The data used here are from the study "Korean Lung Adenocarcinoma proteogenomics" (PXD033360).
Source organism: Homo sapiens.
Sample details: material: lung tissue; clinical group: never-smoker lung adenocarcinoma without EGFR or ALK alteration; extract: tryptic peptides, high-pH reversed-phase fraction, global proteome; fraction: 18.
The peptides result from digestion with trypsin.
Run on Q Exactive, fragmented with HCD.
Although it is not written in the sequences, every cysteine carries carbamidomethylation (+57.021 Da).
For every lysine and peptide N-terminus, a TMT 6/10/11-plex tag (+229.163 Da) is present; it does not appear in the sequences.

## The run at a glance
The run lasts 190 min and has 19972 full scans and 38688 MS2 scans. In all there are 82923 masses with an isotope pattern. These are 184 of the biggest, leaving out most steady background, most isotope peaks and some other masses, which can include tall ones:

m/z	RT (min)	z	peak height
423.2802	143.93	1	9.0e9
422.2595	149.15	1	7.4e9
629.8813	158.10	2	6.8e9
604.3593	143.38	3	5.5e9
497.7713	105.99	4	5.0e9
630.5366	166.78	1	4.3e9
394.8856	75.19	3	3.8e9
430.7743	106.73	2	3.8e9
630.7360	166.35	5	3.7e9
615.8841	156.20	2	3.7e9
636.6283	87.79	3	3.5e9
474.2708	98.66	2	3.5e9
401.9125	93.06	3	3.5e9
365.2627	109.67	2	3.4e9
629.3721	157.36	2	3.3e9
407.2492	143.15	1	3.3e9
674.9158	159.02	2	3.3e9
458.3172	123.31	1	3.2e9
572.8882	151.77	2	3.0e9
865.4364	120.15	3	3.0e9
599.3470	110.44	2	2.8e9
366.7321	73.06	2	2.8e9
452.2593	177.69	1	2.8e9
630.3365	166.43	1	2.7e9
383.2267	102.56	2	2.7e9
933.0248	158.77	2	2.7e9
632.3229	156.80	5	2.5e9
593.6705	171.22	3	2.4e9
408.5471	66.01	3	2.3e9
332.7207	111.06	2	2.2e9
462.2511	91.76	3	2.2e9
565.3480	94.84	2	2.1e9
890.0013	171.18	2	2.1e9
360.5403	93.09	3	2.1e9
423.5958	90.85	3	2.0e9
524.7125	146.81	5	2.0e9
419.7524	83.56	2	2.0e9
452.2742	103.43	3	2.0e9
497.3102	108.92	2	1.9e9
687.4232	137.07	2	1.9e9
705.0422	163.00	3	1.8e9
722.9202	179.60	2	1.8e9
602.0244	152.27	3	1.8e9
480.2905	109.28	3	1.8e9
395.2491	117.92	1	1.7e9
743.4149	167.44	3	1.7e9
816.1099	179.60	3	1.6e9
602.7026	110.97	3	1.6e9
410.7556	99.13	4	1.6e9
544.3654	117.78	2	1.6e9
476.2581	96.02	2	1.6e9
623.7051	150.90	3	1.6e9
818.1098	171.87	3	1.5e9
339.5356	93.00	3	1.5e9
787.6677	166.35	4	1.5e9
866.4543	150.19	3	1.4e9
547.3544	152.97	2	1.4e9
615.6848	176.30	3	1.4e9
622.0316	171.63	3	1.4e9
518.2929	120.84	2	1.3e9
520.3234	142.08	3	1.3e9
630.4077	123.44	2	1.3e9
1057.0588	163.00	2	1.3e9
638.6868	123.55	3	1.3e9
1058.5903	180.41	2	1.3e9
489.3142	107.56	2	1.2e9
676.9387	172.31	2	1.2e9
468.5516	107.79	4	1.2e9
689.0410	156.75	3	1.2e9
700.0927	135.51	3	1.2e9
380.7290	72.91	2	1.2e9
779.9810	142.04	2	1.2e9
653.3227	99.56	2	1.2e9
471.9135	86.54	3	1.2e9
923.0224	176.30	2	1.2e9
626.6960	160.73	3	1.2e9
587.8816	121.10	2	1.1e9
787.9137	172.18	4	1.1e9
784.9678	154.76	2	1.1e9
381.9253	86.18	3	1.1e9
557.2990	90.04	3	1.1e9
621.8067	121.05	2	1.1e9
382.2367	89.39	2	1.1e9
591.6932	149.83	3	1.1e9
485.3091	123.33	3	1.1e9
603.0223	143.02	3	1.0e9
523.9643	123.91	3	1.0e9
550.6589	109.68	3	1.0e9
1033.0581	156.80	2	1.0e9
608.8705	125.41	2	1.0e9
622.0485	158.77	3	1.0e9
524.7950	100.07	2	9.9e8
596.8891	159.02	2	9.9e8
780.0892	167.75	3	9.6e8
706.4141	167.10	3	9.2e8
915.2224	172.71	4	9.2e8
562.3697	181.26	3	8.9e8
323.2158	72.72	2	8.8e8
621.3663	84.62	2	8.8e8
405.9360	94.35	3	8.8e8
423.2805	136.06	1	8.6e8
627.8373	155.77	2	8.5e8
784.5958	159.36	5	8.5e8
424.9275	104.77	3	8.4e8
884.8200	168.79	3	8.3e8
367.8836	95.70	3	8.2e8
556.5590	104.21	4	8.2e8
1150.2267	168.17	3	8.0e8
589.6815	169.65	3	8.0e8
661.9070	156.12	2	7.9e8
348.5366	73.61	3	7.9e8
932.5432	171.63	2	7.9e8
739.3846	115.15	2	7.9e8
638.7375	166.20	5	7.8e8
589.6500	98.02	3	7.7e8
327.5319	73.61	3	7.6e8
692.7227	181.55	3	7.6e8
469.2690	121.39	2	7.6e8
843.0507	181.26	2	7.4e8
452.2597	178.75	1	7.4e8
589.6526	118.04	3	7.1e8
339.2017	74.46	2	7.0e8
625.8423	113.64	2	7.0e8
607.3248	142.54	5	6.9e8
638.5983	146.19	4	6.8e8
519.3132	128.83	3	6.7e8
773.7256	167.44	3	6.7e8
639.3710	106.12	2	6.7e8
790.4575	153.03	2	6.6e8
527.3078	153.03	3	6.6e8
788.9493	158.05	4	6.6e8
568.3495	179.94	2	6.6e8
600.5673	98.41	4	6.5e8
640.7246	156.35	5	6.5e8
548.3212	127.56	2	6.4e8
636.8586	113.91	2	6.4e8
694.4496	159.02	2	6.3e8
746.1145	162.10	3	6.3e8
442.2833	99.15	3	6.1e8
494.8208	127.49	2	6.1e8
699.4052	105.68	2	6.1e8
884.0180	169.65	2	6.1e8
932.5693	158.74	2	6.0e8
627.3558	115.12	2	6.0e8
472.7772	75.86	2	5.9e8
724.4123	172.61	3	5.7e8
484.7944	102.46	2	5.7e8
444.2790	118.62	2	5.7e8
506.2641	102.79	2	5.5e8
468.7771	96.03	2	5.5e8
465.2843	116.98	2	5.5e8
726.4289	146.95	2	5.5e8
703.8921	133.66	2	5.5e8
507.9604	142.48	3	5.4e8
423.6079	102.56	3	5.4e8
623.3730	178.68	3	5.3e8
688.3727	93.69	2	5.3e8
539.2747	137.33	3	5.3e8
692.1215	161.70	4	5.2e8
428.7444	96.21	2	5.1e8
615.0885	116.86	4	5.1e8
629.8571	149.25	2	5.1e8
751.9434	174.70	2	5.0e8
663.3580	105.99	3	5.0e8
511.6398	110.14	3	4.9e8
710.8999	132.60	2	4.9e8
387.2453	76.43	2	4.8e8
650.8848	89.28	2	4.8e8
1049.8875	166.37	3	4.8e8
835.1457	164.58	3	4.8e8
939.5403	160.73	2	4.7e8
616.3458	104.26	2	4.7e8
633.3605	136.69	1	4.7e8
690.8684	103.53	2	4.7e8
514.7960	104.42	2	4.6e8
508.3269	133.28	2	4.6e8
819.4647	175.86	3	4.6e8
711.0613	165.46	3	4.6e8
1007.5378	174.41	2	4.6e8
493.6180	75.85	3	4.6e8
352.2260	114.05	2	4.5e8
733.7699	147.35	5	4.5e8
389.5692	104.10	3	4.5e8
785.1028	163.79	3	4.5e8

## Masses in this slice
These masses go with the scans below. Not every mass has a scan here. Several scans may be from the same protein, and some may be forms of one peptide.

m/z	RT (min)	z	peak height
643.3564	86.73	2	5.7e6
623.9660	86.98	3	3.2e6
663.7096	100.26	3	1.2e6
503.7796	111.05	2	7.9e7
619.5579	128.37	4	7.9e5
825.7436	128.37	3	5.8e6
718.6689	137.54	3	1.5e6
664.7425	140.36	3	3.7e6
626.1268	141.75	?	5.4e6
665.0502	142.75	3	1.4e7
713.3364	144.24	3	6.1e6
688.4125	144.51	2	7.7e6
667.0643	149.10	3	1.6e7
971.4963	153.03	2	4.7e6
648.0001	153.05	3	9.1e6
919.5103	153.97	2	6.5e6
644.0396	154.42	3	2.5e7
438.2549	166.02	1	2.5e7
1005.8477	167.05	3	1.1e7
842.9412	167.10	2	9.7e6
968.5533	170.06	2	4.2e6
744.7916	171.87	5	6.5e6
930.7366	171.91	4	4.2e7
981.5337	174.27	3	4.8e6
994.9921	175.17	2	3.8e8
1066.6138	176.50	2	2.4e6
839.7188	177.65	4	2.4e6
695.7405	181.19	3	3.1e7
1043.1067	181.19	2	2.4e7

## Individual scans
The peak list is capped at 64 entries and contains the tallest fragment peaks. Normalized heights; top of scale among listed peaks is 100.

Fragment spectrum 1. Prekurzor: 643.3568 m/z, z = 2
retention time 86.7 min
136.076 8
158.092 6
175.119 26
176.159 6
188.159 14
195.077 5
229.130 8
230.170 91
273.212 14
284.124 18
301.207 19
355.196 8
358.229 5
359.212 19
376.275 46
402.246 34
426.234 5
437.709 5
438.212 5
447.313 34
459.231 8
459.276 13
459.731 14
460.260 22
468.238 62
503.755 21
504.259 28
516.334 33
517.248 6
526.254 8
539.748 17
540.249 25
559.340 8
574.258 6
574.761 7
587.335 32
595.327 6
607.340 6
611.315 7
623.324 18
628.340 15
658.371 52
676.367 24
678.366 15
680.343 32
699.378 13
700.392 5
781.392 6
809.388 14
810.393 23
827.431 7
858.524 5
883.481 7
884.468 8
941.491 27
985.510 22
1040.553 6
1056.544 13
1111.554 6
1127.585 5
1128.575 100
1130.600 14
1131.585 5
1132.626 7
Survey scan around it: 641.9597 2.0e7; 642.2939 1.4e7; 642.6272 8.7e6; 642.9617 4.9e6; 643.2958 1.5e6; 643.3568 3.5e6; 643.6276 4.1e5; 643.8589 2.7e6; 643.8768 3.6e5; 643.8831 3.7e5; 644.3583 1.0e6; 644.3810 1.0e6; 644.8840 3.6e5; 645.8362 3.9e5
Best match: AGTQAPEGVAR - secure
Protein: CDK5 regulatory subunit-associated protein 3 (CDK5RAP3, Q96JB5)
Peak labels:
m/z 158.092: y1-NH3
m/z 175.119: y1
m/z 229.130: y2-NH3
m/z 230.170: whole tag
m/z 273.212: a1
m/z 284.124: PEG internal
m/z 301.207: b1
m/z 358.229: b2
m/z 402.246: y4
m/z 459.276: b3
m/z 559.340: a4
m/z 587.335: b4
m/z 611.315: y6-NH3
m/z 628.340: y6
m/z 658.371: b5
m/z 699.378: y7
m/z 827.431: y8
m/z 884.468: b7
m/z 941.491: b8
m/z 985.510: y10
m/z 1040.553: b9

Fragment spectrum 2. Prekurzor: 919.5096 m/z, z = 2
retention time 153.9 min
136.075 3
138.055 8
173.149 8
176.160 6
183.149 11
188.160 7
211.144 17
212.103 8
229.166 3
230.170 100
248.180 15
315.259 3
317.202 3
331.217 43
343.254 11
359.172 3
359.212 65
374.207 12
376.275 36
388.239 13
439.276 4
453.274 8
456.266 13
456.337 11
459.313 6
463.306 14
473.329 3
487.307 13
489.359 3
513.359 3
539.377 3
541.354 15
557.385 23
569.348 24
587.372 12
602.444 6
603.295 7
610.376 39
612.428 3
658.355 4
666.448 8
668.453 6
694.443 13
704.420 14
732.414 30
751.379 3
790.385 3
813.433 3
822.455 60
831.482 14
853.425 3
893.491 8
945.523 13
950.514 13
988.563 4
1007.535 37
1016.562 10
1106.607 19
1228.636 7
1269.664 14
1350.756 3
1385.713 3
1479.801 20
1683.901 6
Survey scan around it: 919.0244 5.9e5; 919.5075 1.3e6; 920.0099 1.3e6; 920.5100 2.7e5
Best match: EPLYVGGAPDFSK - secure
Protein: Agrin (AGRN, O00468)
Peak labels:
m/z 136.075: imm(Y)
m/z 183.149: PL-CO internal
m/z 211.144: PL internal
m/z 230.170: whole tag
m/z 331.217: a1
m/z 359.212: b1
m/z 374.207: PLY internal
m/z 376.275: y1
m/z 456.266: b2
m/z 463.306: y2
m/z 541.354: a3
m/z 569.348: b3
m/z 610.376: y3
m/z 704.420: a4
m/z 732.414: b4
m/z 822.455: y5
m/z 831.482: b5
m/z 893.491: y6
m/z 945.523: b7
m/z 950.514: y7
m/z 988.563: a8
m/z 1007.535: y8
m/z 1016.562: b8
m/z 1106.607: y9
m/z 1228.636: b10
m/z 1269.664: y10
m/z 1479.801: y12

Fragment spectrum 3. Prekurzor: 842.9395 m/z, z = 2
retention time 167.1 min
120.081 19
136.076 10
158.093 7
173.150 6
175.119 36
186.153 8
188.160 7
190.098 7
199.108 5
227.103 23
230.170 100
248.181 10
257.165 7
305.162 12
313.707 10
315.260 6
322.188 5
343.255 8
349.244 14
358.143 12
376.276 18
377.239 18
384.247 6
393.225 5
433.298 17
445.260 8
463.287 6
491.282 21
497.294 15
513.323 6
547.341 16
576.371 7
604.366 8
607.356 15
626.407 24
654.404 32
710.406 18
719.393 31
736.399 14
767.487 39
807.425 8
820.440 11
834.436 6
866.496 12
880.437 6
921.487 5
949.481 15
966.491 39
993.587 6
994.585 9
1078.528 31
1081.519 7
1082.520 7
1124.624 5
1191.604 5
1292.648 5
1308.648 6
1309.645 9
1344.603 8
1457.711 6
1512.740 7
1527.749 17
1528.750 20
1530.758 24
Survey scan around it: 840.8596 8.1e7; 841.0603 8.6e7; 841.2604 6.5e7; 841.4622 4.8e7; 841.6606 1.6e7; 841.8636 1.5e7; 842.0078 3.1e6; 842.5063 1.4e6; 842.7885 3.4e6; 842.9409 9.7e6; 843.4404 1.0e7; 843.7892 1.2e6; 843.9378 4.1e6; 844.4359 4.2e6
Best match: FNLDTEELTAFR - secure
Protein: Integrin alpha-X (ITGAX, P20702)
Peak labels:
m/z 120.081: imm(F)
m/z 158.093: y1-NH3
m/z 175.119: y1
m/z 230.170: whole tag
m/z 305.162: y2-NH3
m/z 322.188: y2
m/z 349.244: a1
m/z 377.239: b1
m/z 393.225: y3
m/z 463.287: a2
m/z 491.282: b2
m/z 576.371: a3
m/z 604.366: b3
m/z 607.356: y5
m/z 719.393: b4
m/z 736.399: y6
m/z 820.440: b5
m/z 834.436: precursor-NH3^2+
m/z 921.487: a6
m/z 949.481: b6
m/z 966.491: y8
m/z 1078.528: b7
m/z 1081.519: y9
m/z 1082.520: y9 iso1
m/z 1191.604: b8
m/z 1292.648: b9
m/z 1308.648: y11

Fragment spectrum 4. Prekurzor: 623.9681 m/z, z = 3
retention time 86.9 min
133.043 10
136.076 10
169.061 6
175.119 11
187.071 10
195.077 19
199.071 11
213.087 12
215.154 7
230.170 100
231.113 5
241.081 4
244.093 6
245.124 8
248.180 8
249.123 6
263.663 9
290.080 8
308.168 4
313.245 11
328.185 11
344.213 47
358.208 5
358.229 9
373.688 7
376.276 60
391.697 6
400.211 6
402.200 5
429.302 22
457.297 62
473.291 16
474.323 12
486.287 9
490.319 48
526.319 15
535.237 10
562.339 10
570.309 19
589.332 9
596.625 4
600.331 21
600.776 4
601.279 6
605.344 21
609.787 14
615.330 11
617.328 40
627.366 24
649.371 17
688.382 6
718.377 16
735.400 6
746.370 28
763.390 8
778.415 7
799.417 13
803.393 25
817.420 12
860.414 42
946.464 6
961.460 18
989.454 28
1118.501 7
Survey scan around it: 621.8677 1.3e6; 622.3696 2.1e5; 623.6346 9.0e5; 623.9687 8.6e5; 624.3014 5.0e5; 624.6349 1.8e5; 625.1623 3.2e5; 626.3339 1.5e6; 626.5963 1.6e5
Best match: NICEGGEEM[+15.9949]DNK - probable
Protein: DNA-directed RNA polymerase II subunit RPB1 (POLR2A, P24928)
Peak labels:
m/z 133.043: imm(C(cam))
m/z 169.061: EG-H2O internal
m/z 187.071: EG internal
m/z 230.170: whole tag
m/z 244.093: EGG internal
m/z 290.080: CE internal
m/z 344.213: b1
m/z 376.276: y1
m/z 429.302: a2
m/z 457.297: b2
m/z 473.291: y2-NH3
m/z 490.319: y2
m/z 589.332: a3
m/z 605.344: y3
m/z 617.328: b3
m/z 688.382: y4-CH4SO
m/z 718.377: a4
m/z 746.370: b4
m/z 803.393: b5
m/z 817.420: y5-CH4SO
m/z 860.414: b6
m/z 946.464: y6-CH4SO
m/z 961.460: a7
m/z 989.454: b7
m/z 1118.501: b8

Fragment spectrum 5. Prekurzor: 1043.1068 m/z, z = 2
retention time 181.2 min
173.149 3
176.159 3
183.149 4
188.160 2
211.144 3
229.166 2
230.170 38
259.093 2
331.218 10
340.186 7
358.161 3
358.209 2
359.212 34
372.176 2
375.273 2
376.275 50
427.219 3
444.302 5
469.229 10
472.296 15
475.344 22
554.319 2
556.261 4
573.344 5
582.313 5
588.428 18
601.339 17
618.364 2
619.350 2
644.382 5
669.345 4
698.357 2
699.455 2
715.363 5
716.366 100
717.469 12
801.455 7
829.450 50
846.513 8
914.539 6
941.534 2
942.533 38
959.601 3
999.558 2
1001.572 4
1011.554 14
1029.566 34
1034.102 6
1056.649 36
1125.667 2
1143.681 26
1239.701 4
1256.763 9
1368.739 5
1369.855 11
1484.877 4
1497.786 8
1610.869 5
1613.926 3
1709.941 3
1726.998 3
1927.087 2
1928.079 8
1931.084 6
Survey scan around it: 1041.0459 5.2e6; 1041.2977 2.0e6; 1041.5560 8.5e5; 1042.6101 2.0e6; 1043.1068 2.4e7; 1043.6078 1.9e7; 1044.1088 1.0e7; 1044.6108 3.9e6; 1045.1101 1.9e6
Best match: ELEDLLSPLEELVK - secure
Protein: Nuclear pore glycoprotein p62 (NUP62, P37198)
Peak labels:
m/z 183.149: PL-CO internal
m/z 211.144: PL internal
m/z 230.170: whole tag
m/z 259.093: EE internal
m/z 331.218: a1
m/z 340.186: PLE internal
m/z 358.161: LED internal
m/z 359.212: b1
m/z 372.176: LEE internal
m/z 376.275: y1
m/z 427.219: SPLE internal
m/z 444.302: a2
m/z 469.229: PLEE internal
m/z 472.296: b2
m/z 475.344: y2
m/z 573.344: a3
m/z 582.313: PLEEL internal
m/z 588.428: y3
m/z 601.339: b3
m/z 698.357: b4-H2O
m/z 699.455: y4-H2O
m/z 716.366: b4
m/z 717.469: y4
m/z 801.455: a5
m/z 829.450: b5
m/z 846.513: y5
m/z 914.539: a6
m/z 942.533: b6
m/z 959.601: y6
m/z 1001.572: a7
m/z 1011.554: b7-H2O
m/z 1029.566: b7
m/z 1034.102: precursor-H2O^2+
m/z 1056.649: y7
m/z 1125.667: y8-H2O
m/z 1143.681: y8
m/z 1239.701: b9
m/z 1256.763: y9
m/z 1368.739: b10
m/z 1369.855: y10
m/z 1484.877: y11
m/z 1497.786: b11
m/z 1610.869: b12
m/z 1613.926: y12
m/z 1709.941: b13
m/z 1726.998: y13

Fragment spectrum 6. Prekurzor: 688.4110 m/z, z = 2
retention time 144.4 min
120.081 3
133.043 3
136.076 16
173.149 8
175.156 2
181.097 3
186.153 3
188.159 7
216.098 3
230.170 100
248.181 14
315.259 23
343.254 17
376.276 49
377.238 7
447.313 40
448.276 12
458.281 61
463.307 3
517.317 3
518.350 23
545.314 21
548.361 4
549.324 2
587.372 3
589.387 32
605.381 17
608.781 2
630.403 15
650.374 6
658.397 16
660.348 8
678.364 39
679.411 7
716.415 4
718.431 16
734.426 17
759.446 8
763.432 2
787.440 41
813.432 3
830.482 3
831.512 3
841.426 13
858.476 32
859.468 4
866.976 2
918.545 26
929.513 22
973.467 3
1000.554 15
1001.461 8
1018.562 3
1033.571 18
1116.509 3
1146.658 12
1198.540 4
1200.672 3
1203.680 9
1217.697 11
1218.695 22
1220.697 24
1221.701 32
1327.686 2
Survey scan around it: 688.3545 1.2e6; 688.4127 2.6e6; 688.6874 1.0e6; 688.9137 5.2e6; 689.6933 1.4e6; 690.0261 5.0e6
Best match: LDSLEAAAK - secure
Protein: Myosin light chain kinase, smooth muscle (MYLK, Q15746)
Peak labels:
m/z 230.170: whole tag
m/z 315.259: a1
m/z 343.254: b1
m/z 376.276: y1
m/z 447.313: y2
m/z 458.281: b2
m/z 517.317: a3
m/z 518.350: y3
m/z 545.314: b3
m/z 589.387: y4
m/z 630.403: a4
m/z 658.397: b4
m/z 679.411: precursor-H2O^2+
m/z 718.431: y5
m/z 759.446: a5
m/z 787.440: b5
m/z 830.482: a6
m/z 831.512: y6
m/z 858.476: b6
m/z 918.545: y7
m/z 929.513: b7
m/z 1000.554: b8
m/z 1033.571: y8
Likely co-fragmented peptide: FATEYCNTIEGTAK/3 at m/z 688.35, with b2 448.276, y3 548.361, b3 549.324, y4 605.381, b4 678.364, y5 734.426, b5 841.426, b6 1001.461

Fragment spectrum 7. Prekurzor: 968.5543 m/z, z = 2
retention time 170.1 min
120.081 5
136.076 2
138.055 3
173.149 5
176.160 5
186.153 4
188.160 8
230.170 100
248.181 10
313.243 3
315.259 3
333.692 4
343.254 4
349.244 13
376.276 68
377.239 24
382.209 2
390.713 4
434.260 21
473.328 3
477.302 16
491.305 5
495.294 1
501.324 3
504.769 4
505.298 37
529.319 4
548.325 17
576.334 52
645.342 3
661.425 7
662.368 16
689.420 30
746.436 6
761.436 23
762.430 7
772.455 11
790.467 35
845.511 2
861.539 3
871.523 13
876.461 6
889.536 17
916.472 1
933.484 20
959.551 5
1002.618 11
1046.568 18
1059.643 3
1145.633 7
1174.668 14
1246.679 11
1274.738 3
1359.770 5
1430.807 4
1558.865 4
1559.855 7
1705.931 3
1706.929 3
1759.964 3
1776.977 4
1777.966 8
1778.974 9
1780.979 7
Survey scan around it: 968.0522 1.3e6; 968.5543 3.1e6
Best match: FGAALTVLGDVNGDK isolated at M+1 - secure
Protein: Integrin alpha-X (ITGAX, P20702) (or a close relative)
Peak labels:
m/z 120.081: imm(F)
m/z 230.170: whole tag
m/z 349.244: a1
m/z 376.276: y1
m/z 377.239: b1
m/z 434.260: b2
m/z 477.302: a3
m/z 491.305: y2
m/z 505.298: b3
m/z 548.325: y3
m/z 576.334: b4
m/z 645.342: y4-NH3
m/z 661.425: a5
m/z 662.368: y4
m/z 689.420: b5
m/z 761.436: y5
m/z 772.455: b6-H2O
m/z 790.467: b6
m/z 861.539: a7
m/z 871.523: b7-H2O
m/z 876.461: y6
m/z 889.536: b7
m/z 933.484: y7
m/z 1002.618: b8
m/z 1046.568: y8
m/z 1059.643: b9
m/z 1145.633: y9
m/z 1174.668: b10
m/z 1246.679: y10
m/z 1359.770: y11
m/z 1430.807: y12
m/z 1558.865: y14
m/z 1559.855: y14 iso1

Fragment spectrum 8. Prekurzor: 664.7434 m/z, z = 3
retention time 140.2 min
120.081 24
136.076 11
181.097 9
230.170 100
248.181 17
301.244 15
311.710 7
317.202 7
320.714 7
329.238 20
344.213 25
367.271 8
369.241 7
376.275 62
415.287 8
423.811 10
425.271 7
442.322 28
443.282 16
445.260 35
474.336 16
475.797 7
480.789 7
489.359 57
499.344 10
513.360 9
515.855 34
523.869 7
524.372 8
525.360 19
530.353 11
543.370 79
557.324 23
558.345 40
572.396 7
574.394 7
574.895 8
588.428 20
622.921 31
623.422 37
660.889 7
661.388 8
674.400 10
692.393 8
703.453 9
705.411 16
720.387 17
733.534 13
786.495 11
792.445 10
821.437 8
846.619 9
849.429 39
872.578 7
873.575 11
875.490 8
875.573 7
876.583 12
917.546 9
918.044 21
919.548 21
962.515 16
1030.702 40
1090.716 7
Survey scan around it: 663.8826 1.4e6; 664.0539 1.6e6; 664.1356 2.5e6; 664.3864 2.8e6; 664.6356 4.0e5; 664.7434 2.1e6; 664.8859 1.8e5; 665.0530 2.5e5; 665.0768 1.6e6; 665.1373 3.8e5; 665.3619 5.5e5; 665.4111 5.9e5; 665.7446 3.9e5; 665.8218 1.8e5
Best match: NVNYEIPSLKK - secure
Protein: CDK5 regulatory subunit-associated protein 3 (CDK5RAP3, Q96JB5)
Peak labels:
m/z 136.076: imm(Y)
m/z 230.170: whole tag
m/z 344.213: b1
m/z 367.271: y2^2+
m/z 376.275: y1
m/z 415.287: a2
m/z 423.811: y3^2+
m/z 425.271: b2-H2O
m/z 443.282: b2
m/z 515.855: y5^2+
m/z 557.324: b3
m/z 572.396: y6^2+
m/z 692.393: a4
m/z 720.387: b4
m/z 733.534: y2
m/z 821.437: a5
m/z 846.619: y3
m/z 849.429: b5
m/z 962.515: b6
m/z 1030.702: y5

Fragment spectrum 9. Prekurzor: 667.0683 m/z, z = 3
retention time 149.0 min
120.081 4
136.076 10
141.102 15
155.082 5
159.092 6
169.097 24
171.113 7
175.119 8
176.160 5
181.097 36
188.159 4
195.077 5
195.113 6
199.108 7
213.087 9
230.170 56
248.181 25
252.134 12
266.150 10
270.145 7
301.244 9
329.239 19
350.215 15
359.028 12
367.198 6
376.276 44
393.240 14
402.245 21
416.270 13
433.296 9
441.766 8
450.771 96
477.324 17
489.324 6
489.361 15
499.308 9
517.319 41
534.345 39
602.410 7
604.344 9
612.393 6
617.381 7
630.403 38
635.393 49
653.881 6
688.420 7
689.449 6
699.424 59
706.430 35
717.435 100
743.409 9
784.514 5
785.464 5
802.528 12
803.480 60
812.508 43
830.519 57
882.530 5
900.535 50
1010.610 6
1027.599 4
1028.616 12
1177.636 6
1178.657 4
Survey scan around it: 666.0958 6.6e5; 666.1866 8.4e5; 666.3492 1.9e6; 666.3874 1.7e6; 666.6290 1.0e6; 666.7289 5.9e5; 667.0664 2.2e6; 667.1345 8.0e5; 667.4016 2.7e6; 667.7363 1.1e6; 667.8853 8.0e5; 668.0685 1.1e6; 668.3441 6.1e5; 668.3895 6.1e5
Best match: VSTISLPTAPPATGTK - secure
Protein: Serine protease 1 (PRSS1, P07477)
Peak labels:
m/z 141.102: AP-CO internal
m/z 169.097: AP internal
m/z 171.113: PT-CO internal
m/z 181.097: PT-H2O internal
m/z 195.113: PP internal
m/z 199.108: PT internal
m/z 230.170: whole tag
m/z 252.134: PTA-H2O internal
m/z 266.150: APP internal
m/z 270.145: PTA internal
m/z 301.244: a1
m/z 329.239: b1
m/z 367.198: PTAP internal
m/z 376.276: y1
m/z 393.240: y6-H2O^2+
m/z 402.245: y6^2+
m/z 416.270: b2
m/z 441.766: y7-H2O^2+
m/z 450.771: y7^2+
m/z 477.324: y2
m/z 489.324: a3
m/z 499.308: b3-H2O
m/z 517.319: b3
m/z 534.345: y3
m/z 602.410: a4
m/z 612.393: b4-H2O
m/z 617.381: y4-H2O
m/z 630.403: b4
m/z 635.393: y4
m/z 688.420: y5-H2O
m/z 699.424: b5-H2O
m/z 706.430: y5
m/z 717.435: b5
m/z 785.464: y6-H2O
m/z 802.528: a6
m/z 803.480: y6
m/z 812.508: b6-H2O
m/z 830.519: b6
m/z 882.530: y7-H2O
m/z 900.535: y7
m/z 1010.610: b8-H2O
m/z 1028.616: b8

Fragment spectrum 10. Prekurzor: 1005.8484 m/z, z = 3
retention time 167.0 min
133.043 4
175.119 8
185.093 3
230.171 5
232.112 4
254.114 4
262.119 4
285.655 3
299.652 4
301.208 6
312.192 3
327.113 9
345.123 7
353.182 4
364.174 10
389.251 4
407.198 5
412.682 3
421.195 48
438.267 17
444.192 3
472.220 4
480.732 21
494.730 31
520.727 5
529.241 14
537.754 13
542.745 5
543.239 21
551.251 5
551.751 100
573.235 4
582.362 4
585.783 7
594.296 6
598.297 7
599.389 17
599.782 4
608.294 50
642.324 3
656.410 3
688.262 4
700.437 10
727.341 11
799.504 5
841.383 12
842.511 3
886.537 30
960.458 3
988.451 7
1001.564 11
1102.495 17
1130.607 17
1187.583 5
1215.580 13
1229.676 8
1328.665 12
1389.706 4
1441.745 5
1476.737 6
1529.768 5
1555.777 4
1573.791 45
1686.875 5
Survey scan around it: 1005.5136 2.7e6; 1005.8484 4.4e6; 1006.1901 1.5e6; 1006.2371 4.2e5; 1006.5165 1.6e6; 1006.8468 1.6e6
Best match: AHCENFNLLLPSCVEDSVTPITLR isolated at M+1 - secure
Protein: Integrin alpha-X (ITGAX, P20702)
Peak labels:
m/z 133.043: imm(C(cam))
m/z 175.119: y1
m/z 185.093: PS internal
m/z 230.171: whole tag
m/z 262.119: NF internal
m/z 299.652: b3^2+
m/z 301.208: b1
m/z 312.192: TPI internal
m/z 327.113: PSC-H2O internal
m/z 345.123: PSC internal
m/z 364.174: b4^2+
m/z 389.251: y3
m/z 412.682: b5-NH3^2+
m/z 421.195: b5^2+
m/z 438.267: b2
m/z 444.192: PSCV internal
m/z 494.730: b6^2+
m/z 542.745: b7-H2O^2+
m/z 543.239: b7-NH3^2+
m/z 551.751: b7^2+
m/z 573.235: PSCVE internal
m/z 582.362: y5-NH3
m/z 598.297: b3
m/z 599.389: y5
m/z 599.782: b8-NH3^2+
m/z 608.294: b8^2+
m/z 688.262: PSCVED internal
m/z 700.437: y6
m/z 727.341: b4
m/z 799.504: y7
m/z 841.383: b5
m/z 886.537: y8
m/z 960.458: a6
m/z 988.451: b6
m/z 1001.564: y9
m/z 1102.495: b7
m/z 1130.607: y10
m/z 1187.583: a8
m/z 1215.580: b8
m/z 1229.676: y11
m/z 1328.665: b9
m/z 1389.706: y12
m/z 1441.745: b10
m/z 1476.737: y13
m/z 1555.777: y14-H2O
m/z 1573.791: y14
m/z 1686.875: y15

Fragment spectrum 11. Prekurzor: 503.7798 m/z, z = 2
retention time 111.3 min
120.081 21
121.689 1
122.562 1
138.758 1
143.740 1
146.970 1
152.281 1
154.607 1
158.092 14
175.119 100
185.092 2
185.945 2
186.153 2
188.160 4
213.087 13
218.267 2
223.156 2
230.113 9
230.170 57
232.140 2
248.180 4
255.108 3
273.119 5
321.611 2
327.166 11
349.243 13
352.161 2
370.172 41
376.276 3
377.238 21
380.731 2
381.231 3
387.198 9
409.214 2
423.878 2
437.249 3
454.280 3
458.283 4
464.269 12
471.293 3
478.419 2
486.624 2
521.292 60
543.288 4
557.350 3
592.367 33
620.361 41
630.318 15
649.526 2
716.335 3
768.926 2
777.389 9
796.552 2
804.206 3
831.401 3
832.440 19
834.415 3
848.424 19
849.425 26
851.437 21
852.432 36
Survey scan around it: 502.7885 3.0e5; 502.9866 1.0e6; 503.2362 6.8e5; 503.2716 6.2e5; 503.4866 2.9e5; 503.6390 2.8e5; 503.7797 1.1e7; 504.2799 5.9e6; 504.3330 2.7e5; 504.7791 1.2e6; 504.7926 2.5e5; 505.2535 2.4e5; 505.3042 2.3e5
Best match: FSGVPDR - probable
Protein: Probable non-functional immunoglobulin kappa variable 2D-24 (IGKV2D-24, A0A075B6R9) (or a close relative)
Peak labels:
m/z 120.081: imm(F)
m/z 158.092: y1-NH3
m/z 175.119: y1
m/z 185.092: PD-CO internal
m/z 213.087: PD internal
m/z 230.170: whole tag
m/z 273.119: y2-NH3
m/z 349.243: a1
m/z 370.172: y3-NH3
m/z 377.238: b1
m/z 387.198: y3
m/z 464.269: b2
m/z 521.292: b3
m/z 543.288: y5
m/z 592.367: a4
m/z 620.361: b4
m/z 630.318: y6
m/z 832.440: b6

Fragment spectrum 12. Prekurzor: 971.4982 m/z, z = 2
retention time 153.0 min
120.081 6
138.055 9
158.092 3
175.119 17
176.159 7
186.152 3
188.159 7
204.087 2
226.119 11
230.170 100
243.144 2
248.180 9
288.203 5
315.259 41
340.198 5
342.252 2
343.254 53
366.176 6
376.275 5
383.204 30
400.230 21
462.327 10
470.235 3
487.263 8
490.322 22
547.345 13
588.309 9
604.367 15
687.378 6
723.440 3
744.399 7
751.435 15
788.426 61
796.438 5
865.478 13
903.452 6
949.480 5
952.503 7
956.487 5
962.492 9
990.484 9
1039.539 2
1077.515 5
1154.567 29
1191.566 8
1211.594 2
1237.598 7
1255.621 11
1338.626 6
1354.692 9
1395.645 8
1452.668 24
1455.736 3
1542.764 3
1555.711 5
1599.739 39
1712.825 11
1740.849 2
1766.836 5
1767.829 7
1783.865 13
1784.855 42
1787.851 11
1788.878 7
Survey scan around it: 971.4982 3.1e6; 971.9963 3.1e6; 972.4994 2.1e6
Best match: LFGGFNSSDTVTSPQR - secure
Protein: Proto-oncogene tyrosine-protein kinase Src (SRC, P12931)
Peak labels:
m/z 120.081: imm(F)
m/z 158.092: y1-NH3
m/z 175.119: y1
m/z 226.119: PQ internal
m/z 230.170: whole tag
m/z 315.259: a1
m/z 343.254: b1
m/z 383.204: y3-NH3
m/z 400.230: y3
m/z 462.327: a2
m/z 470.235: y4-NH3
m/z 487.263: y4
m/z 490.322: b2
m/z 547.345: b3
m/z 588.309: y5
m/z 604.367: b4
m/z 687.378: y6
m/z 723.440: a5
m/z 751.435: b5
m/z 788.426: y7
m/z 865.478: b6
m/z 903.452: y8
m/z 952.503: b7
m/z 962.492: precursor-H2O^2+
m/z 990.484: y9
m/z 1039.539: b8
m/z 1077.515: y10
m/z 1154.567: b9
m/z 1191.566: y11
m/z 1237.598: b10-H2O
m/z 1255.621: b10
m/z 1338.626: y12
m/z 1354.692: b11
m/z 1395.645: y13
m/z 1452.668: y14
m/z 1455.736: b12
m/z 1542.764: b13
m/z 1599.739: y15

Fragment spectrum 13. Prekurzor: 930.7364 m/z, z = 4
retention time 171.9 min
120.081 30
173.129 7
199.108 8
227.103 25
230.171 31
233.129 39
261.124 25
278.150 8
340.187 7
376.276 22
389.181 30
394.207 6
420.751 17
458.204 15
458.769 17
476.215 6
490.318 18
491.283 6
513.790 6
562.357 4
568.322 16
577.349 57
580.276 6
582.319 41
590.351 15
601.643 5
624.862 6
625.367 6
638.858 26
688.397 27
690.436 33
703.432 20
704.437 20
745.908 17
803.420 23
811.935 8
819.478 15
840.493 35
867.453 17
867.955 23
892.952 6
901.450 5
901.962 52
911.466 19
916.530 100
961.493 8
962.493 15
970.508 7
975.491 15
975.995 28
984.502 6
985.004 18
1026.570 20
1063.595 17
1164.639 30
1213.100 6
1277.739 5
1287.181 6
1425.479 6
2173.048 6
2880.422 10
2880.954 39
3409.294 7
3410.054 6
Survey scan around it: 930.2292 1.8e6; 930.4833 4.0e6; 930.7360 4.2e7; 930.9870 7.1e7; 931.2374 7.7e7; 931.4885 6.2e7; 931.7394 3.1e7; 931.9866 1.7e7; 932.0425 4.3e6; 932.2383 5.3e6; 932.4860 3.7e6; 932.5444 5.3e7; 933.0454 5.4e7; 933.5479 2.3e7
Best match: FNVLHWHIVDDQSFPYQSITFPELSNK - secure
Protein: Beta-hexosaminidase subunit beta (HEXB, P07686)
Peak labels:
m/z 120.081: imm(F)
m/z 199.108: PE-CO internal
m/z 227.103: PE internal
m/z 230.171: whole tag
m/z 233.129: PY-CO internal
m/z 261.124: PY internal
m/z 340.187: PEL internal
m/z 376.276: y1
m/z 389.181: PYQ internal
m/z 420.751: b5^2+
m/z 458.769: y6^2+
m/z 476.215: PYQS internal
m/z 490.318: y2
m/z 491.283: b2
m/z 513.790: b6^2+
m/z 562.357: a3
m/z 577.349: y3
m/z 582.319: b7^2+
m/z 590.351: b3
m/z 638.858: b8^2+
m/z 688.397: b9^2+
m/z 690.436: y4
m/z 703.432: b4
m/z 745.908: b10^2+
m/z 803.420: b11^2+
m/z 819.478: y5
m/z 840.493: b5
m/z 867.453: b12^2+
m/z 867.955: b12^2+ iso1
m/z 901.962: b13-H2O^2+
m/z 916.530: y6
m/z 975.491: b14-H2O^2+
m/z 975.995: b14-NH3^2+
m/z 984.502: b14^2+
m/z 1026.570: b6
m/z 1063.595: y7
m/z 1164.639: y8
m/z 1213.100: b18-H2O^2+
m/z 1277.739: y9
m/z 2880.422: y22

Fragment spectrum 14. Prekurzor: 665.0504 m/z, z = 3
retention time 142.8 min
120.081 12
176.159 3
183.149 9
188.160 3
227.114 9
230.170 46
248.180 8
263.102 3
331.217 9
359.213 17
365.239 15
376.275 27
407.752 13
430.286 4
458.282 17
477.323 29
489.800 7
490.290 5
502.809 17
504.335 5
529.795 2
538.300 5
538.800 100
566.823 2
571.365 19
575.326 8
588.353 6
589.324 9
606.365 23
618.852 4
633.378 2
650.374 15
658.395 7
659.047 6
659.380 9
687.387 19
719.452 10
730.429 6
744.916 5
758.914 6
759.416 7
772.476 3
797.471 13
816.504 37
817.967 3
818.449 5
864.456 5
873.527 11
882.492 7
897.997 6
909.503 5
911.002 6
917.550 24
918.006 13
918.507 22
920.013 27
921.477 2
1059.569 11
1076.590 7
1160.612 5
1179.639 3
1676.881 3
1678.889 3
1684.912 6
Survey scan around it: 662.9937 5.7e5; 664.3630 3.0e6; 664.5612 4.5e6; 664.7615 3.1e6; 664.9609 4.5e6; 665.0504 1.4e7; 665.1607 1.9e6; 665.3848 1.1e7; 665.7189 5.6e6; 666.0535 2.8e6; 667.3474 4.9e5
Best match: EVISRFDTPLETK - secure
Protein: Lysosomal alpha-mannosidase (MAN2B1, O00754)
Peak labels:
m/z 120.081: imm(F)
m/z 230.170: whole tag
m/z 263.102: FD internal
m/z 331.217: a1
m/z 359.213: b1
m/z 376.275: y1
m/z 407.752: b5^2+
m/z 430.286: a2
m/z 458.282: b2
m/z 477.323: y2
m/z 529.795: b7-H2O^2+
m/z 538.800: b7^2+
m/z 571.365: b3
m/z 588.353: y3-H2O
m/z 589.324: b8^2+
m/z 606.365: y3
m/z 658.395: b4
m/z 659.047: precursor-H2O^3+
m/z 659.380: precursor-NH3^3+
m/z 719.452: y4
m/z 758.914: b11^2+
m/z 759.416: b11^2+ iso1
m/z 797.471: b5-NH3
m/z 816.504: y5
m/z 817.967: y12^2+
m/z 917.550: y6
m/z 1059.569: b7-NH3
m/z 1076.590: b7
m/z 1160.612: b8-NH3
m/z 1179.639: y8

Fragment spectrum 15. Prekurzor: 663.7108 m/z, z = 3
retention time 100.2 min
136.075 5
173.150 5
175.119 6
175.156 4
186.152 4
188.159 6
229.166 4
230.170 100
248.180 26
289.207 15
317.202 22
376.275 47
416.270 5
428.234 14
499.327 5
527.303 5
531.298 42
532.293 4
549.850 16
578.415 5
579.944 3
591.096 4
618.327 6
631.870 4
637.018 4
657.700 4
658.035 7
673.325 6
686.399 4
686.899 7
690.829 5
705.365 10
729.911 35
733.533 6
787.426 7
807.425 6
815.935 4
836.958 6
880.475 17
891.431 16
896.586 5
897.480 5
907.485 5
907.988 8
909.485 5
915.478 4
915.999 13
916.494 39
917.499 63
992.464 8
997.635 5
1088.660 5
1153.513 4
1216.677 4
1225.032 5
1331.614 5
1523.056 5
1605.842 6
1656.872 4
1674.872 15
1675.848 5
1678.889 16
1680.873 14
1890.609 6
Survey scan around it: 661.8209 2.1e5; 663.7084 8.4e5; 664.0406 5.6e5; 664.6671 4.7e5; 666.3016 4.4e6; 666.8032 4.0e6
Best match: SVDSSGETTYKK - secure
Protein: Phosphatidylinositol 4-phosphate 5-kinase type-1 alpha (PIP5K1A, Q99755)
Peak labels:
m/z 136.075: imm(Y)
m/z 230.170: whole tag
m/z 289.207: a1
m/z 317.202: b1
m/z 376.275: y1
m/z 416.270: b2
m/z 499.327: y4^2+
m/z 531.298: b3
m/z 549.850: y5^2+
m/z 618.327: b4
m/z 657.700: precursor-H2O^3+
m/z 658.035: precursor-NH3^3+
m/z 686.399: y8^2+
m/z 686.899: y8^2+ iso1
m/z 705.365: b5
m/z 729.911: y9^2+
m/z 733.533: y2
m/z 787.426: y10^2+
m/z 807.425: b11^2+
m/z 836.958: y11^2+
m/z 891.431: b7
m/z 896.586: y3
m/z 992.464: b8
m/z 997.635: y4

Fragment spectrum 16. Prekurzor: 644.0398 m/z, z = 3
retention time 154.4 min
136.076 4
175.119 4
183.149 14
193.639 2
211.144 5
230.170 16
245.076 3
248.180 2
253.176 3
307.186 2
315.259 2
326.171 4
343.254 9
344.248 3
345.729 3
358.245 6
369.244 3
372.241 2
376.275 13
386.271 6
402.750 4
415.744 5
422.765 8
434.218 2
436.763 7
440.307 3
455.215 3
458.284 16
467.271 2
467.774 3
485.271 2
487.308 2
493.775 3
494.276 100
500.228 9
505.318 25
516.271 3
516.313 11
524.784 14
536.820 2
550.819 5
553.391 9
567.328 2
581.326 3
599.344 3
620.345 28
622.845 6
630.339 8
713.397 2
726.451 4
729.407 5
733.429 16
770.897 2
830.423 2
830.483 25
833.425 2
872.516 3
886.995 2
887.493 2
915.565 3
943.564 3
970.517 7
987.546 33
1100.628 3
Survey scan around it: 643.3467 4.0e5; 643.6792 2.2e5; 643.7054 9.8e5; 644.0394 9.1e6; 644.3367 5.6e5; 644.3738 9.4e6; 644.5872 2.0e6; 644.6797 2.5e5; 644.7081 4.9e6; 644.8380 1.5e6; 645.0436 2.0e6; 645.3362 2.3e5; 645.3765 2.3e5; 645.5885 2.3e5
Best match: RFPLEDIPLDEK - secure
Protein: 1-acyl-sn-glycerol-3-phosphate acyltransferase gamma (AGPAT3, Q9NRZ7)
Peak labels:
m/z 183.149: PL-CO internal
m/z 193.639: b1^2+
m/z 211.144: PL internal
m/z 230.170: whole tag
m/z 245.076: ED internal
m/z 307.186: b3-NH3^2+
m/z 326.171: DIP internal
m/z 372.241: b4^2+
m/z 376.275: y1
m/z 386.271: b1
m/z 415.744: y5^2+
m/z 436.763: b5^2+
m/z 455.215: PLED internal
m/z 485.271: b6-H2O^2+
m/z 487.308: y2-H2O
m/z 494.276: b6^2+
m/z 505.318: y2
m/z 516.313: b2-NH3
m/z 550.819: b7^2+
m/z 599.344: b8^2+
m/z 620.345: y3
m/z 713.397: b10^2+
m/z 726.451: b4-NH3
m/z 733.429: y4
m/z 830.483: y5
m/z 872.516: b5
m/z 943.564: y6
m/z 970.517: b6-NH3
m/z 987.546: b6
m/z 1100.628: b7

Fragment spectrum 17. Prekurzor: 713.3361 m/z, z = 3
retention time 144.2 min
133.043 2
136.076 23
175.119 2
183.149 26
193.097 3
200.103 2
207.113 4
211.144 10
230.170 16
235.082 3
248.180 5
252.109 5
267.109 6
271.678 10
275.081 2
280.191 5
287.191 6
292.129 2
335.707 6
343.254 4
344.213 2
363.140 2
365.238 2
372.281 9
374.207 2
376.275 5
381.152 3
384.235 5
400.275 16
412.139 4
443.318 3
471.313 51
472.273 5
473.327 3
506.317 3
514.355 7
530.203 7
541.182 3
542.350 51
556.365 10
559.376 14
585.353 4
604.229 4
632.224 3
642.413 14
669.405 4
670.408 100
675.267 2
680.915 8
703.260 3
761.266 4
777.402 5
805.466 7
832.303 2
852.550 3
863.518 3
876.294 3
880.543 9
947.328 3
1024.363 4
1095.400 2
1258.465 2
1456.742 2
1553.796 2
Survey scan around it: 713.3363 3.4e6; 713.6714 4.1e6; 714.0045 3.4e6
Best match: GIAAQPLYAGYCNHENM - secure
Protein: Beta-hexosaminidase subunit beta (HEXB, P07686)
Peak labels:
m/z 133.043: imm(C(cam))
m/z 136.076: imm(Y)
m/z 183.149: PL-CO internal
m/z 200.103: AQ internal
m/z 211.144: PL internal
m/z 230.170: whole tag
m/z 252.109: NH internal
m/z 267.109: HE internal
m/z 275.081: CN internal
m/z 287.191: b1
m/z 292.129: YAG internal
m/z 363.140: NHE-H2O internal
m/z 372.281: a2
m/z 374.207: PLY internal
m/z 381.152: NHE internal
m/z 400.275: b2
m/z 412.139: CNH internal
m/z 443.318: a3
m/z 471.313: b3
m/z 514.355: a4
m/z 530.203: y4
m/z 541.182: CNHE internal
m/z 542.350: b4
m/z 642.413: a5
m/z 670.408: b5
m/z 852.550: a7
m/z 863.518: b7-NH3
m/z 880.543: b7
m/z 1024.363: y8
m/z 1095.400: y9
m/z 1258.465: y10

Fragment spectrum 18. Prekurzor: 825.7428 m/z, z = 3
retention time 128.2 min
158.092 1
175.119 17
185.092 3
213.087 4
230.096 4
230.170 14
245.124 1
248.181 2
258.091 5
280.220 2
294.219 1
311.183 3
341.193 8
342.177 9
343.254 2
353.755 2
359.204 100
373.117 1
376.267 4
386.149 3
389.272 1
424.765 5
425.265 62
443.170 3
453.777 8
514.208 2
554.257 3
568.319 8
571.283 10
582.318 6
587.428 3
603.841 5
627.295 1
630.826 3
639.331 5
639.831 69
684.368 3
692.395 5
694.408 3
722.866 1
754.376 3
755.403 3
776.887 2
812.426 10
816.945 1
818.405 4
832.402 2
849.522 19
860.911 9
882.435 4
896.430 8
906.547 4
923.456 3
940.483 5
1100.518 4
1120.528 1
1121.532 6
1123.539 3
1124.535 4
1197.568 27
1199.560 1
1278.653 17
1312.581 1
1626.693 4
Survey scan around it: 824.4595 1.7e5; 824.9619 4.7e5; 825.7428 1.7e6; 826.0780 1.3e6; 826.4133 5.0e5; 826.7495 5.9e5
Best match: KFDGPCDPCQGALPDPSR - secure
Protein: Agrin (AGRN, O00468)
Peak labels:
m/z 158.092: y1-NH3
m/z 175.119: y1
m/z 185.092: PS internal
m/z 213.087: DP internal
m/z 230.096: PC-CO internal
m/z 230.170: whole tag
m/z 245.124: y2-NH3
m/z 258.091: PC internal
m/z 294.219: b1^2+
m/z 341.193: y3-H2O
m/z 342.177: y3-NH3
m/z 359.204: y3
m/z 373.117: PCD internal
m/z 386.149: PCQ internal
m/z 425.265: b3^2+
m/z 443.170: PCQG internal
m/z 453.777: b4^2+
m/z 514.208: PCQGA internal
m/z 554.257: y5-NH3
m/z 571.283: y5
m/z 582.318: b6^2+
m/z 587.428: b1
m/z 627.295: PCQGAL internal
m/z 630.826: b7-H2O^2+
m/z 639.831: b7^2+
m/z 684.368: y6
m/z 755.403: y7
m/z 812.426: y8
m/z 832.402: b10^2+
m/z 849.522: b3
m/z 860.911: b11^2+
m/z 896.430: b12^2+
m/z 906.547: b4
m/z 923.456: y9-NH3
m/z 940.483: y9
m/z 1100.518: y10
m/z 1197.568: y11
m/z 1278.653: b7
m/z 1626.693: y15

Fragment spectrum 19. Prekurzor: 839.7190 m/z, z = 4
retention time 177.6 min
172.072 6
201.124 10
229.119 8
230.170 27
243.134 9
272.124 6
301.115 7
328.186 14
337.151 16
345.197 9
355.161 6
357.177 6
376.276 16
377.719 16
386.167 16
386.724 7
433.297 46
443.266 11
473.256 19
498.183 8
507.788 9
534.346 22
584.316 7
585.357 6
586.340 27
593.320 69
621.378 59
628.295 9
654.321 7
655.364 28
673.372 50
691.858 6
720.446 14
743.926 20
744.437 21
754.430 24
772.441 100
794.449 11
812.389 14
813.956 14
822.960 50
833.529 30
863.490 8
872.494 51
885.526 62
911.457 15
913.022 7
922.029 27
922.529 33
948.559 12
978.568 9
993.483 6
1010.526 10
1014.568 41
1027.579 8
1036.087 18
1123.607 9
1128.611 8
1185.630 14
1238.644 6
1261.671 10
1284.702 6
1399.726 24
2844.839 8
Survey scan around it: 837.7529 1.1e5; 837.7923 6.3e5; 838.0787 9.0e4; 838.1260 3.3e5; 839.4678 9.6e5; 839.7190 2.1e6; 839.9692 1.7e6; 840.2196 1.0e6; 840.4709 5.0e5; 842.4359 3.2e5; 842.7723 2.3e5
Best match: no confident match

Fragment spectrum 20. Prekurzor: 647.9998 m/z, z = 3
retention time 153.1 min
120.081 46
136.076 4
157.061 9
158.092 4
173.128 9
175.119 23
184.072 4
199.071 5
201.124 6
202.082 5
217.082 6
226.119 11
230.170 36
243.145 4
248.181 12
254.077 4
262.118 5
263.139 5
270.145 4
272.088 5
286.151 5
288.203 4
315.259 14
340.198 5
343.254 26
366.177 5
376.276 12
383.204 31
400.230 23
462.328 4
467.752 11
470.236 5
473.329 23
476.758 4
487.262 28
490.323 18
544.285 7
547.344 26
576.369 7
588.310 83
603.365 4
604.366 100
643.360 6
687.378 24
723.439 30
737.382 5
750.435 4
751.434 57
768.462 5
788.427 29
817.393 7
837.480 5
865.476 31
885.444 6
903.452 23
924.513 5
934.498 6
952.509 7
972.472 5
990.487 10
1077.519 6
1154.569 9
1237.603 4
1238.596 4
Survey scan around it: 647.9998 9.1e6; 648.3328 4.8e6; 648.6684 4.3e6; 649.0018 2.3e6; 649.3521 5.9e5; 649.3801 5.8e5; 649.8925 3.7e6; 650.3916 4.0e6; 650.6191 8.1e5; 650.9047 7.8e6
Same neutral mass as scan 12, at another charge and at about the same time. Shared peaks include scan 12's y3, y4, y5, y6, y7, y8, y9 and y10.
Best match: LFGGFNSSDTVTSPQR - secure
Protein: Proto-oncogene tyrosine-protein kinase Src (SRC, P12931)
Peak labels:
m/z 120.081: imm(F)
m/z 158.092: y1-NH3
m/z 173.128: TV-CO internal
m/z 175.119: y1
m/z 184.072: NS-H2O internal
m/z 199.071: DT-H2O internal
m/z 201.124: TV internal
m/z 202.082: NS internal
m/z 217.082: DT internal
m/z 226.119: PQ internal
m/z 230.170: whole tag
m/z 262.118: FN internal
m/z 286.151: y2-NH3
m/z 315.259: a1
m/z 343.254: b1
m/z 383.204: y3-NH3
m/z 400.230: y3
m/z 462.328: a2
m/z 470.236: y4-NH3
m/z 487.262: y4
m/z 490.323: b2
m/z 547.344: b3
m/z 576.369: a4
m/z 588.310: y5
m/z 604.366: b4
m/z 687.378: y6
m/z 723.439: a5
m/z 751.434: b5
m/z 788.427: y7
m/z 837.480: a6
m/z 865.476: b6
m/z 885.444: y8-H2O
m/z 903.452: y8
m/z 924.513: a7
m/z 934.498: b7-H2O
m/z 952.509: b7
m/z 972.472: y9-H2O
m/z 990.487: y9
m/z 1077.519: y10
m/z 1154.569: b9
m/z 1237.603: b10-H2O
m/z 1238.596: b10-NH3

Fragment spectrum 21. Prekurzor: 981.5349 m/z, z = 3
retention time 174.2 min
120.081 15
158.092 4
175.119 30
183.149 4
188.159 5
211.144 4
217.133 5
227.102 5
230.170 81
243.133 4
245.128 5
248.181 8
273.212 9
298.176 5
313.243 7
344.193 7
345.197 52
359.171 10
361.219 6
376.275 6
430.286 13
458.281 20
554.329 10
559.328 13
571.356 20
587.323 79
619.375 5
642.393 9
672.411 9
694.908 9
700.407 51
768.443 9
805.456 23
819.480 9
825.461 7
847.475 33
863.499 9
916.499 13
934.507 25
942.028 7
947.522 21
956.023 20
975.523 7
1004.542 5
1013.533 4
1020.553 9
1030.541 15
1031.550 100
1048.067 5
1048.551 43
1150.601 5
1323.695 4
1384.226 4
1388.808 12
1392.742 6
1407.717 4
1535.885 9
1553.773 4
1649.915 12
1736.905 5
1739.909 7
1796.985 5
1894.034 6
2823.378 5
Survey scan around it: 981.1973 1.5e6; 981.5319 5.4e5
Best match: DLELFSNPFNFKPEYAPISVR isolated at M+1 - secure
Protein: EPM2A-interacting protein 1 (EPM2AIP1, Q7L775)
Peak labels:
m/z 120.081: imm(F)
m/z 158.092: y1-NH3
m/z 175.119: y1
m/z 183.149: PI-CO internal
m/z 211.144: PI internal
m/z 217.133: PF-CO internal
m/z 227.102: PE internal
m/z 230.170: whole tag
m/z 243.133: LE internal
m/z 245.128: PF internal
m/z 298.176: PIS internal
m/z 344.193: y3-NH3
m/z 345.197: b1
m/z 359.171: NPF internal
m/z 361.219: y3
m/z 430.286: a2
m/z 458.281: b2
m/z 554.329: y5-NH3
m/z 559.328: a3
m/z 571.356: y5
m/z 587.323: b3
m/z 619.375: NFK internal
m/z 642.393: y6
m/z 672.411: a4
m/z 694.908: y10^2+
m/z 700.407: b4
m/z 768.443: y11^2+
m/z 805.456: y7
m/z 819.480: a5
m/z 825.461: y12^2+
m/z 847.475: b5
m/z 863.499: PFNFK internal
m/z 916.499: b6-H2O
m/z 934.507: b6
m/z 947.522: y14^2+
m/z 956.023: b12^2+
m/z 975.523: precursor-NH3^3+
m/z 1004.542: b13^2+
m/z 1013.533: y9-H2O
m/z 1020.553: a7
m/z 1030.541: b7-H2O
m/z 1031.550: y9
m/z 1048.067: y16^2+
m/z 1048.551: b7
m/z 1150.601: b15^2+
m/z 1388.808: y10
m/z 1535.885: y11
m/z 1553.773: b11
m/z 1649.915: y12
m/z 1796.985: y13
m/z 1894.034: y14

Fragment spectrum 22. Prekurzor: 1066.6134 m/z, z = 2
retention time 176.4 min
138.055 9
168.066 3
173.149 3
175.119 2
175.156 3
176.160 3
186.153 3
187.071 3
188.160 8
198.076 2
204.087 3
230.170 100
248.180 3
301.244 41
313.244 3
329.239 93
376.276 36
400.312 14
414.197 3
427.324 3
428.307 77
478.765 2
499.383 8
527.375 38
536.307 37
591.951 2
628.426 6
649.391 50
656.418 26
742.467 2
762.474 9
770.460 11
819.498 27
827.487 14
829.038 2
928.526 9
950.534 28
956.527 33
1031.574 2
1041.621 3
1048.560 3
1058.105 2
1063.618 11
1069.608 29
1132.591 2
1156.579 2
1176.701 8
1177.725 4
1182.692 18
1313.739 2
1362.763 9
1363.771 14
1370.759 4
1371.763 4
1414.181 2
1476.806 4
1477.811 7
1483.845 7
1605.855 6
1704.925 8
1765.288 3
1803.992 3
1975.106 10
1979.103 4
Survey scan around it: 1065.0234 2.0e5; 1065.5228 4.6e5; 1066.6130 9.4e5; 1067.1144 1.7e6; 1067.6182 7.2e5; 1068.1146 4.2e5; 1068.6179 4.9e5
Best match: VVVENGELIMGILCK - secure
Protein: DNA-directed RNA polymerase II subunit RPB1 (POLR2A, P24928)
Peak labels:
m/z 187.071: GE internal
m/z 230.170: whole tag
m/z 301.244: a1
m/z 329.239: b1
m/z 376.276: y1
m/z 400.312: a2
m/z 414.197: NGEL internal
m/z 428.307: b2
m/z 499.383: a3
m/z 527.375: b3
m/z 536.307: y2
m/z 628.426: a4
m/z 649.391: y3
m/z 656.418: b4
m/z 742.467: a5
m/z 762.474: y4
m/z 770.460: b5
m/z 819.498: y5
m/z 827.487: b6
m/z 928.526: a7
m/z 950.534: y6
m/z 956.527: b7
m/z 1041.621: a8
m/z 1058.105: precursor-NH3^2+
m/z 1063.618: y7
m/z 1069.608: b8
m/z 1176.701: y8
m/z 1182.692: b9
m/z 1313.739: b10
m/z 1362.763: y10
m/z 1363.771: y10 iso1
m/z 1370.759: b11
m/z 1371.763: b11 iso1
m/z 1476.806: y11
m/z 1483.845: b12
m/z 1605.855: y12
m/z 1704.925: y13
m/z 1803.992: y14

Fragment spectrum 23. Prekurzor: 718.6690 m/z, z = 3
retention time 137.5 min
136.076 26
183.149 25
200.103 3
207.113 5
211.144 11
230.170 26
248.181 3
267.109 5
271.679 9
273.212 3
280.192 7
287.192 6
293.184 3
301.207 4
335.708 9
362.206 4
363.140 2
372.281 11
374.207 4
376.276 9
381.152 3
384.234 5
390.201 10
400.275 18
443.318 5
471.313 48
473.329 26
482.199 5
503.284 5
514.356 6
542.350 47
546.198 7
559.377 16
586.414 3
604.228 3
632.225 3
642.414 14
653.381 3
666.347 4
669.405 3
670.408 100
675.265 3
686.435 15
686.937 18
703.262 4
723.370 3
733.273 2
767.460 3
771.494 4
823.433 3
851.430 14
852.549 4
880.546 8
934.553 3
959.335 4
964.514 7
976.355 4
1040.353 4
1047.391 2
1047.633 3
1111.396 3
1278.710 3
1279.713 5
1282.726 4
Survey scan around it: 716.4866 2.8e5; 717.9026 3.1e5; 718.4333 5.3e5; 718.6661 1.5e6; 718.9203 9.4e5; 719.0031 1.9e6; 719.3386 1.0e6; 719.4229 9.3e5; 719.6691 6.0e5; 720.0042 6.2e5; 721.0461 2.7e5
Against scan 17, this peptide measures about 16.00 Da heavier. Shared peaks include scan 17's b1, b2, b3, b4, b5 and b7. Shifted by that mass: scan 17's y4 to 546.198, y8 to 1040.353, y9 to 1111.396.
Best match: GIAAQPLYAGYCNHENM[+15.9949] - probable
Protein: Beta-hexosaminidase subunit beta (HEXB, P07686)
Peak labels:
m/z 136.076: imm(Y)
m/z 183.149: PL-CO internal
m/z 200.103: AQ internal
m/z 211.144: PL internal
m/z 230.170: whole tag
m/z 267.109: HE internal
m/z 287.192: b1
m/z 363.140: NHE-H2O internal
m/z 372.281: a2
m/z 374.207: PLY internal
m/z 381.152: NHE internal
m/z 400.275: b2
m/z 443.318: a3
m/z 471.313: b3
m/z 482.199: y4-CH4SO
m/z 514.356: a4
m/z 542.350: b4
m/z 546.198: y4
m/z 642.414: a5
m/z 653.381: b5-NH3
m/z 670.408: b5
m/z 767.460: b6
m/z 852.549: a7
m/z 880.546: b7
m/z 976.355: y8-CH4SO
m/z 1040.353: y8
m/z 1047.391: y9-CH4SO
m/z 1111.396: y9

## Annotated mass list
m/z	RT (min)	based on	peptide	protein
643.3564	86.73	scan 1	AGTQAPEGVAR	CDK5RAP3
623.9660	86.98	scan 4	NICEGGEEM[+15.9949]DNK	POLR2A
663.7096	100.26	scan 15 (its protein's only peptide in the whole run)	SVDSSGETTYKK	PIP5K1A (rests on one peptide)
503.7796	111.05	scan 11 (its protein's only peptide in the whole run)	FSGVPDR	IGKV2D-24 (or a close relative) (rests on one peptide)
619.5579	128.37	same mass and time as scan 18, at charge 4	KFDGPCDPCQGALPDPSR	AGRN
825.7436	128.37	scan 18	KFDGPCDPCQGALPDPSR	AGRN
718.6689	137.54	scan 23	GIAAQPLYAGYCNHENM[+15.9949]	HEXB
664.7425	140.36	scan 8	NVNYEIPSLKK	CDK5RAP3
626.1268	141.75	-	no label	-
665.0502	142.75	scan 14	EVISRFDTPLETK	MAN2B1
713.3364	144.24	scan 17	GIAAQPLYAGYCNHENM	HEXB
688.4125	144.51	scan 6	LDSLEAAAK	MYLK
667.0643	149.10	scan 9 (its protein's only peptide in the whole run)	VSTISLPTAPPATGTK	PRSS1 (rests on one peptide)
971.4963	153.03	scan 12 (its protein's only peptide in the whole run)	LFGGFNSSDTVTSPQR	SRC (rests on one peptide)
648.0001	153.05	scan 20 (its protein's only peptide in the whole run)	LFGGFNSSDTVTSPQR	SRC (rests on one peptide)
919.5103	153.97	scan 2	EPLYVGGAPDFSK	AGRN
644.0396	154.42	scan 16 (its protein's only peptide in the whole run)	RFPLEDIPLDEK	AGPAT3 (rests on one peptide)
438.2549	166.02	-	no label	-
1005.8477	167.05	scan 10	AHCENFNLLLPSCVEDSVTPITLR isolated at M+1	ITGAX
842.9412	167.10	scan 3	FNLDTEELTAFR	ITGAX
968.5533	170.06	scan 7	FGAALTVLGDVNGDK isolated at M+1	ITGAX (or a close relative)
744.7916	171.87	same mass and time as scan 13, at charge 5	FNVLHWHIVDDQSFPYQSITFPELSNK	HEXB
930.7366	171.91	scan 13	FNVLHWHIVDDQSFPYQSITFPELSNK	HEXB
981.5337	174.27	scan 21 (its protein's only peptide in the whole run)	DLELFSNPFNFKPEYAPISVR isolated at M+1	EPM2AIP1 (rests on one peptide)
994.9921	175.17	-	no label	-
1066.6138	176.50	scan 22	VVVENGELIMGILCK	POLR2A
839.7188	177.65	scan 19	no label	-
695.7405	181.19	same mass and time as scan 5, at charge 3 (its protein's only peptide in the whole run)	ELEDLLSPLEELVK	NUP62 (rests on one peptide)
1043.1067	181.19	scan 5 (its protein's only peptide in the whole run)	ELEDLLSPLEELVK	NUP62 (rests on one peptide)

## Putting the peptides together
- Scans 1 and 8: 2 peptides of CDK5 regulatory subunit-associated protein 3 (CDK5RAP3, Q96JB5). These scans cover residues 121-131 and 326-336 of its 506 residues.
- Scans 2 and 18: 2 peptides of Agrin (AGRN, O00468). These scans cover residues 312-329 and 1765-1777 of its 2068 residues.
- Scans 3, 7 and 10: 3 peptides of Integrin alpha-X (ITGAX, P20702). These scans cover residues 20-31, 521-535 and 710-733 of its 1163 residues. 1 of the peptides could also come from a close relative.
- Scans 4 and 22: 2 peptides of DNA-directed RNA polymerase II subunit RPB1 (POLR2A, P24928). These scans cover residues 152-163 and 628-642 of its 1970 residues.
- Scans 13, 17 and 23: 2 peptides of Beta-hexosaminidase subunit beta (HEXB, P07686). These scans cover residues 231-257 and 540-556 of its 556 residues.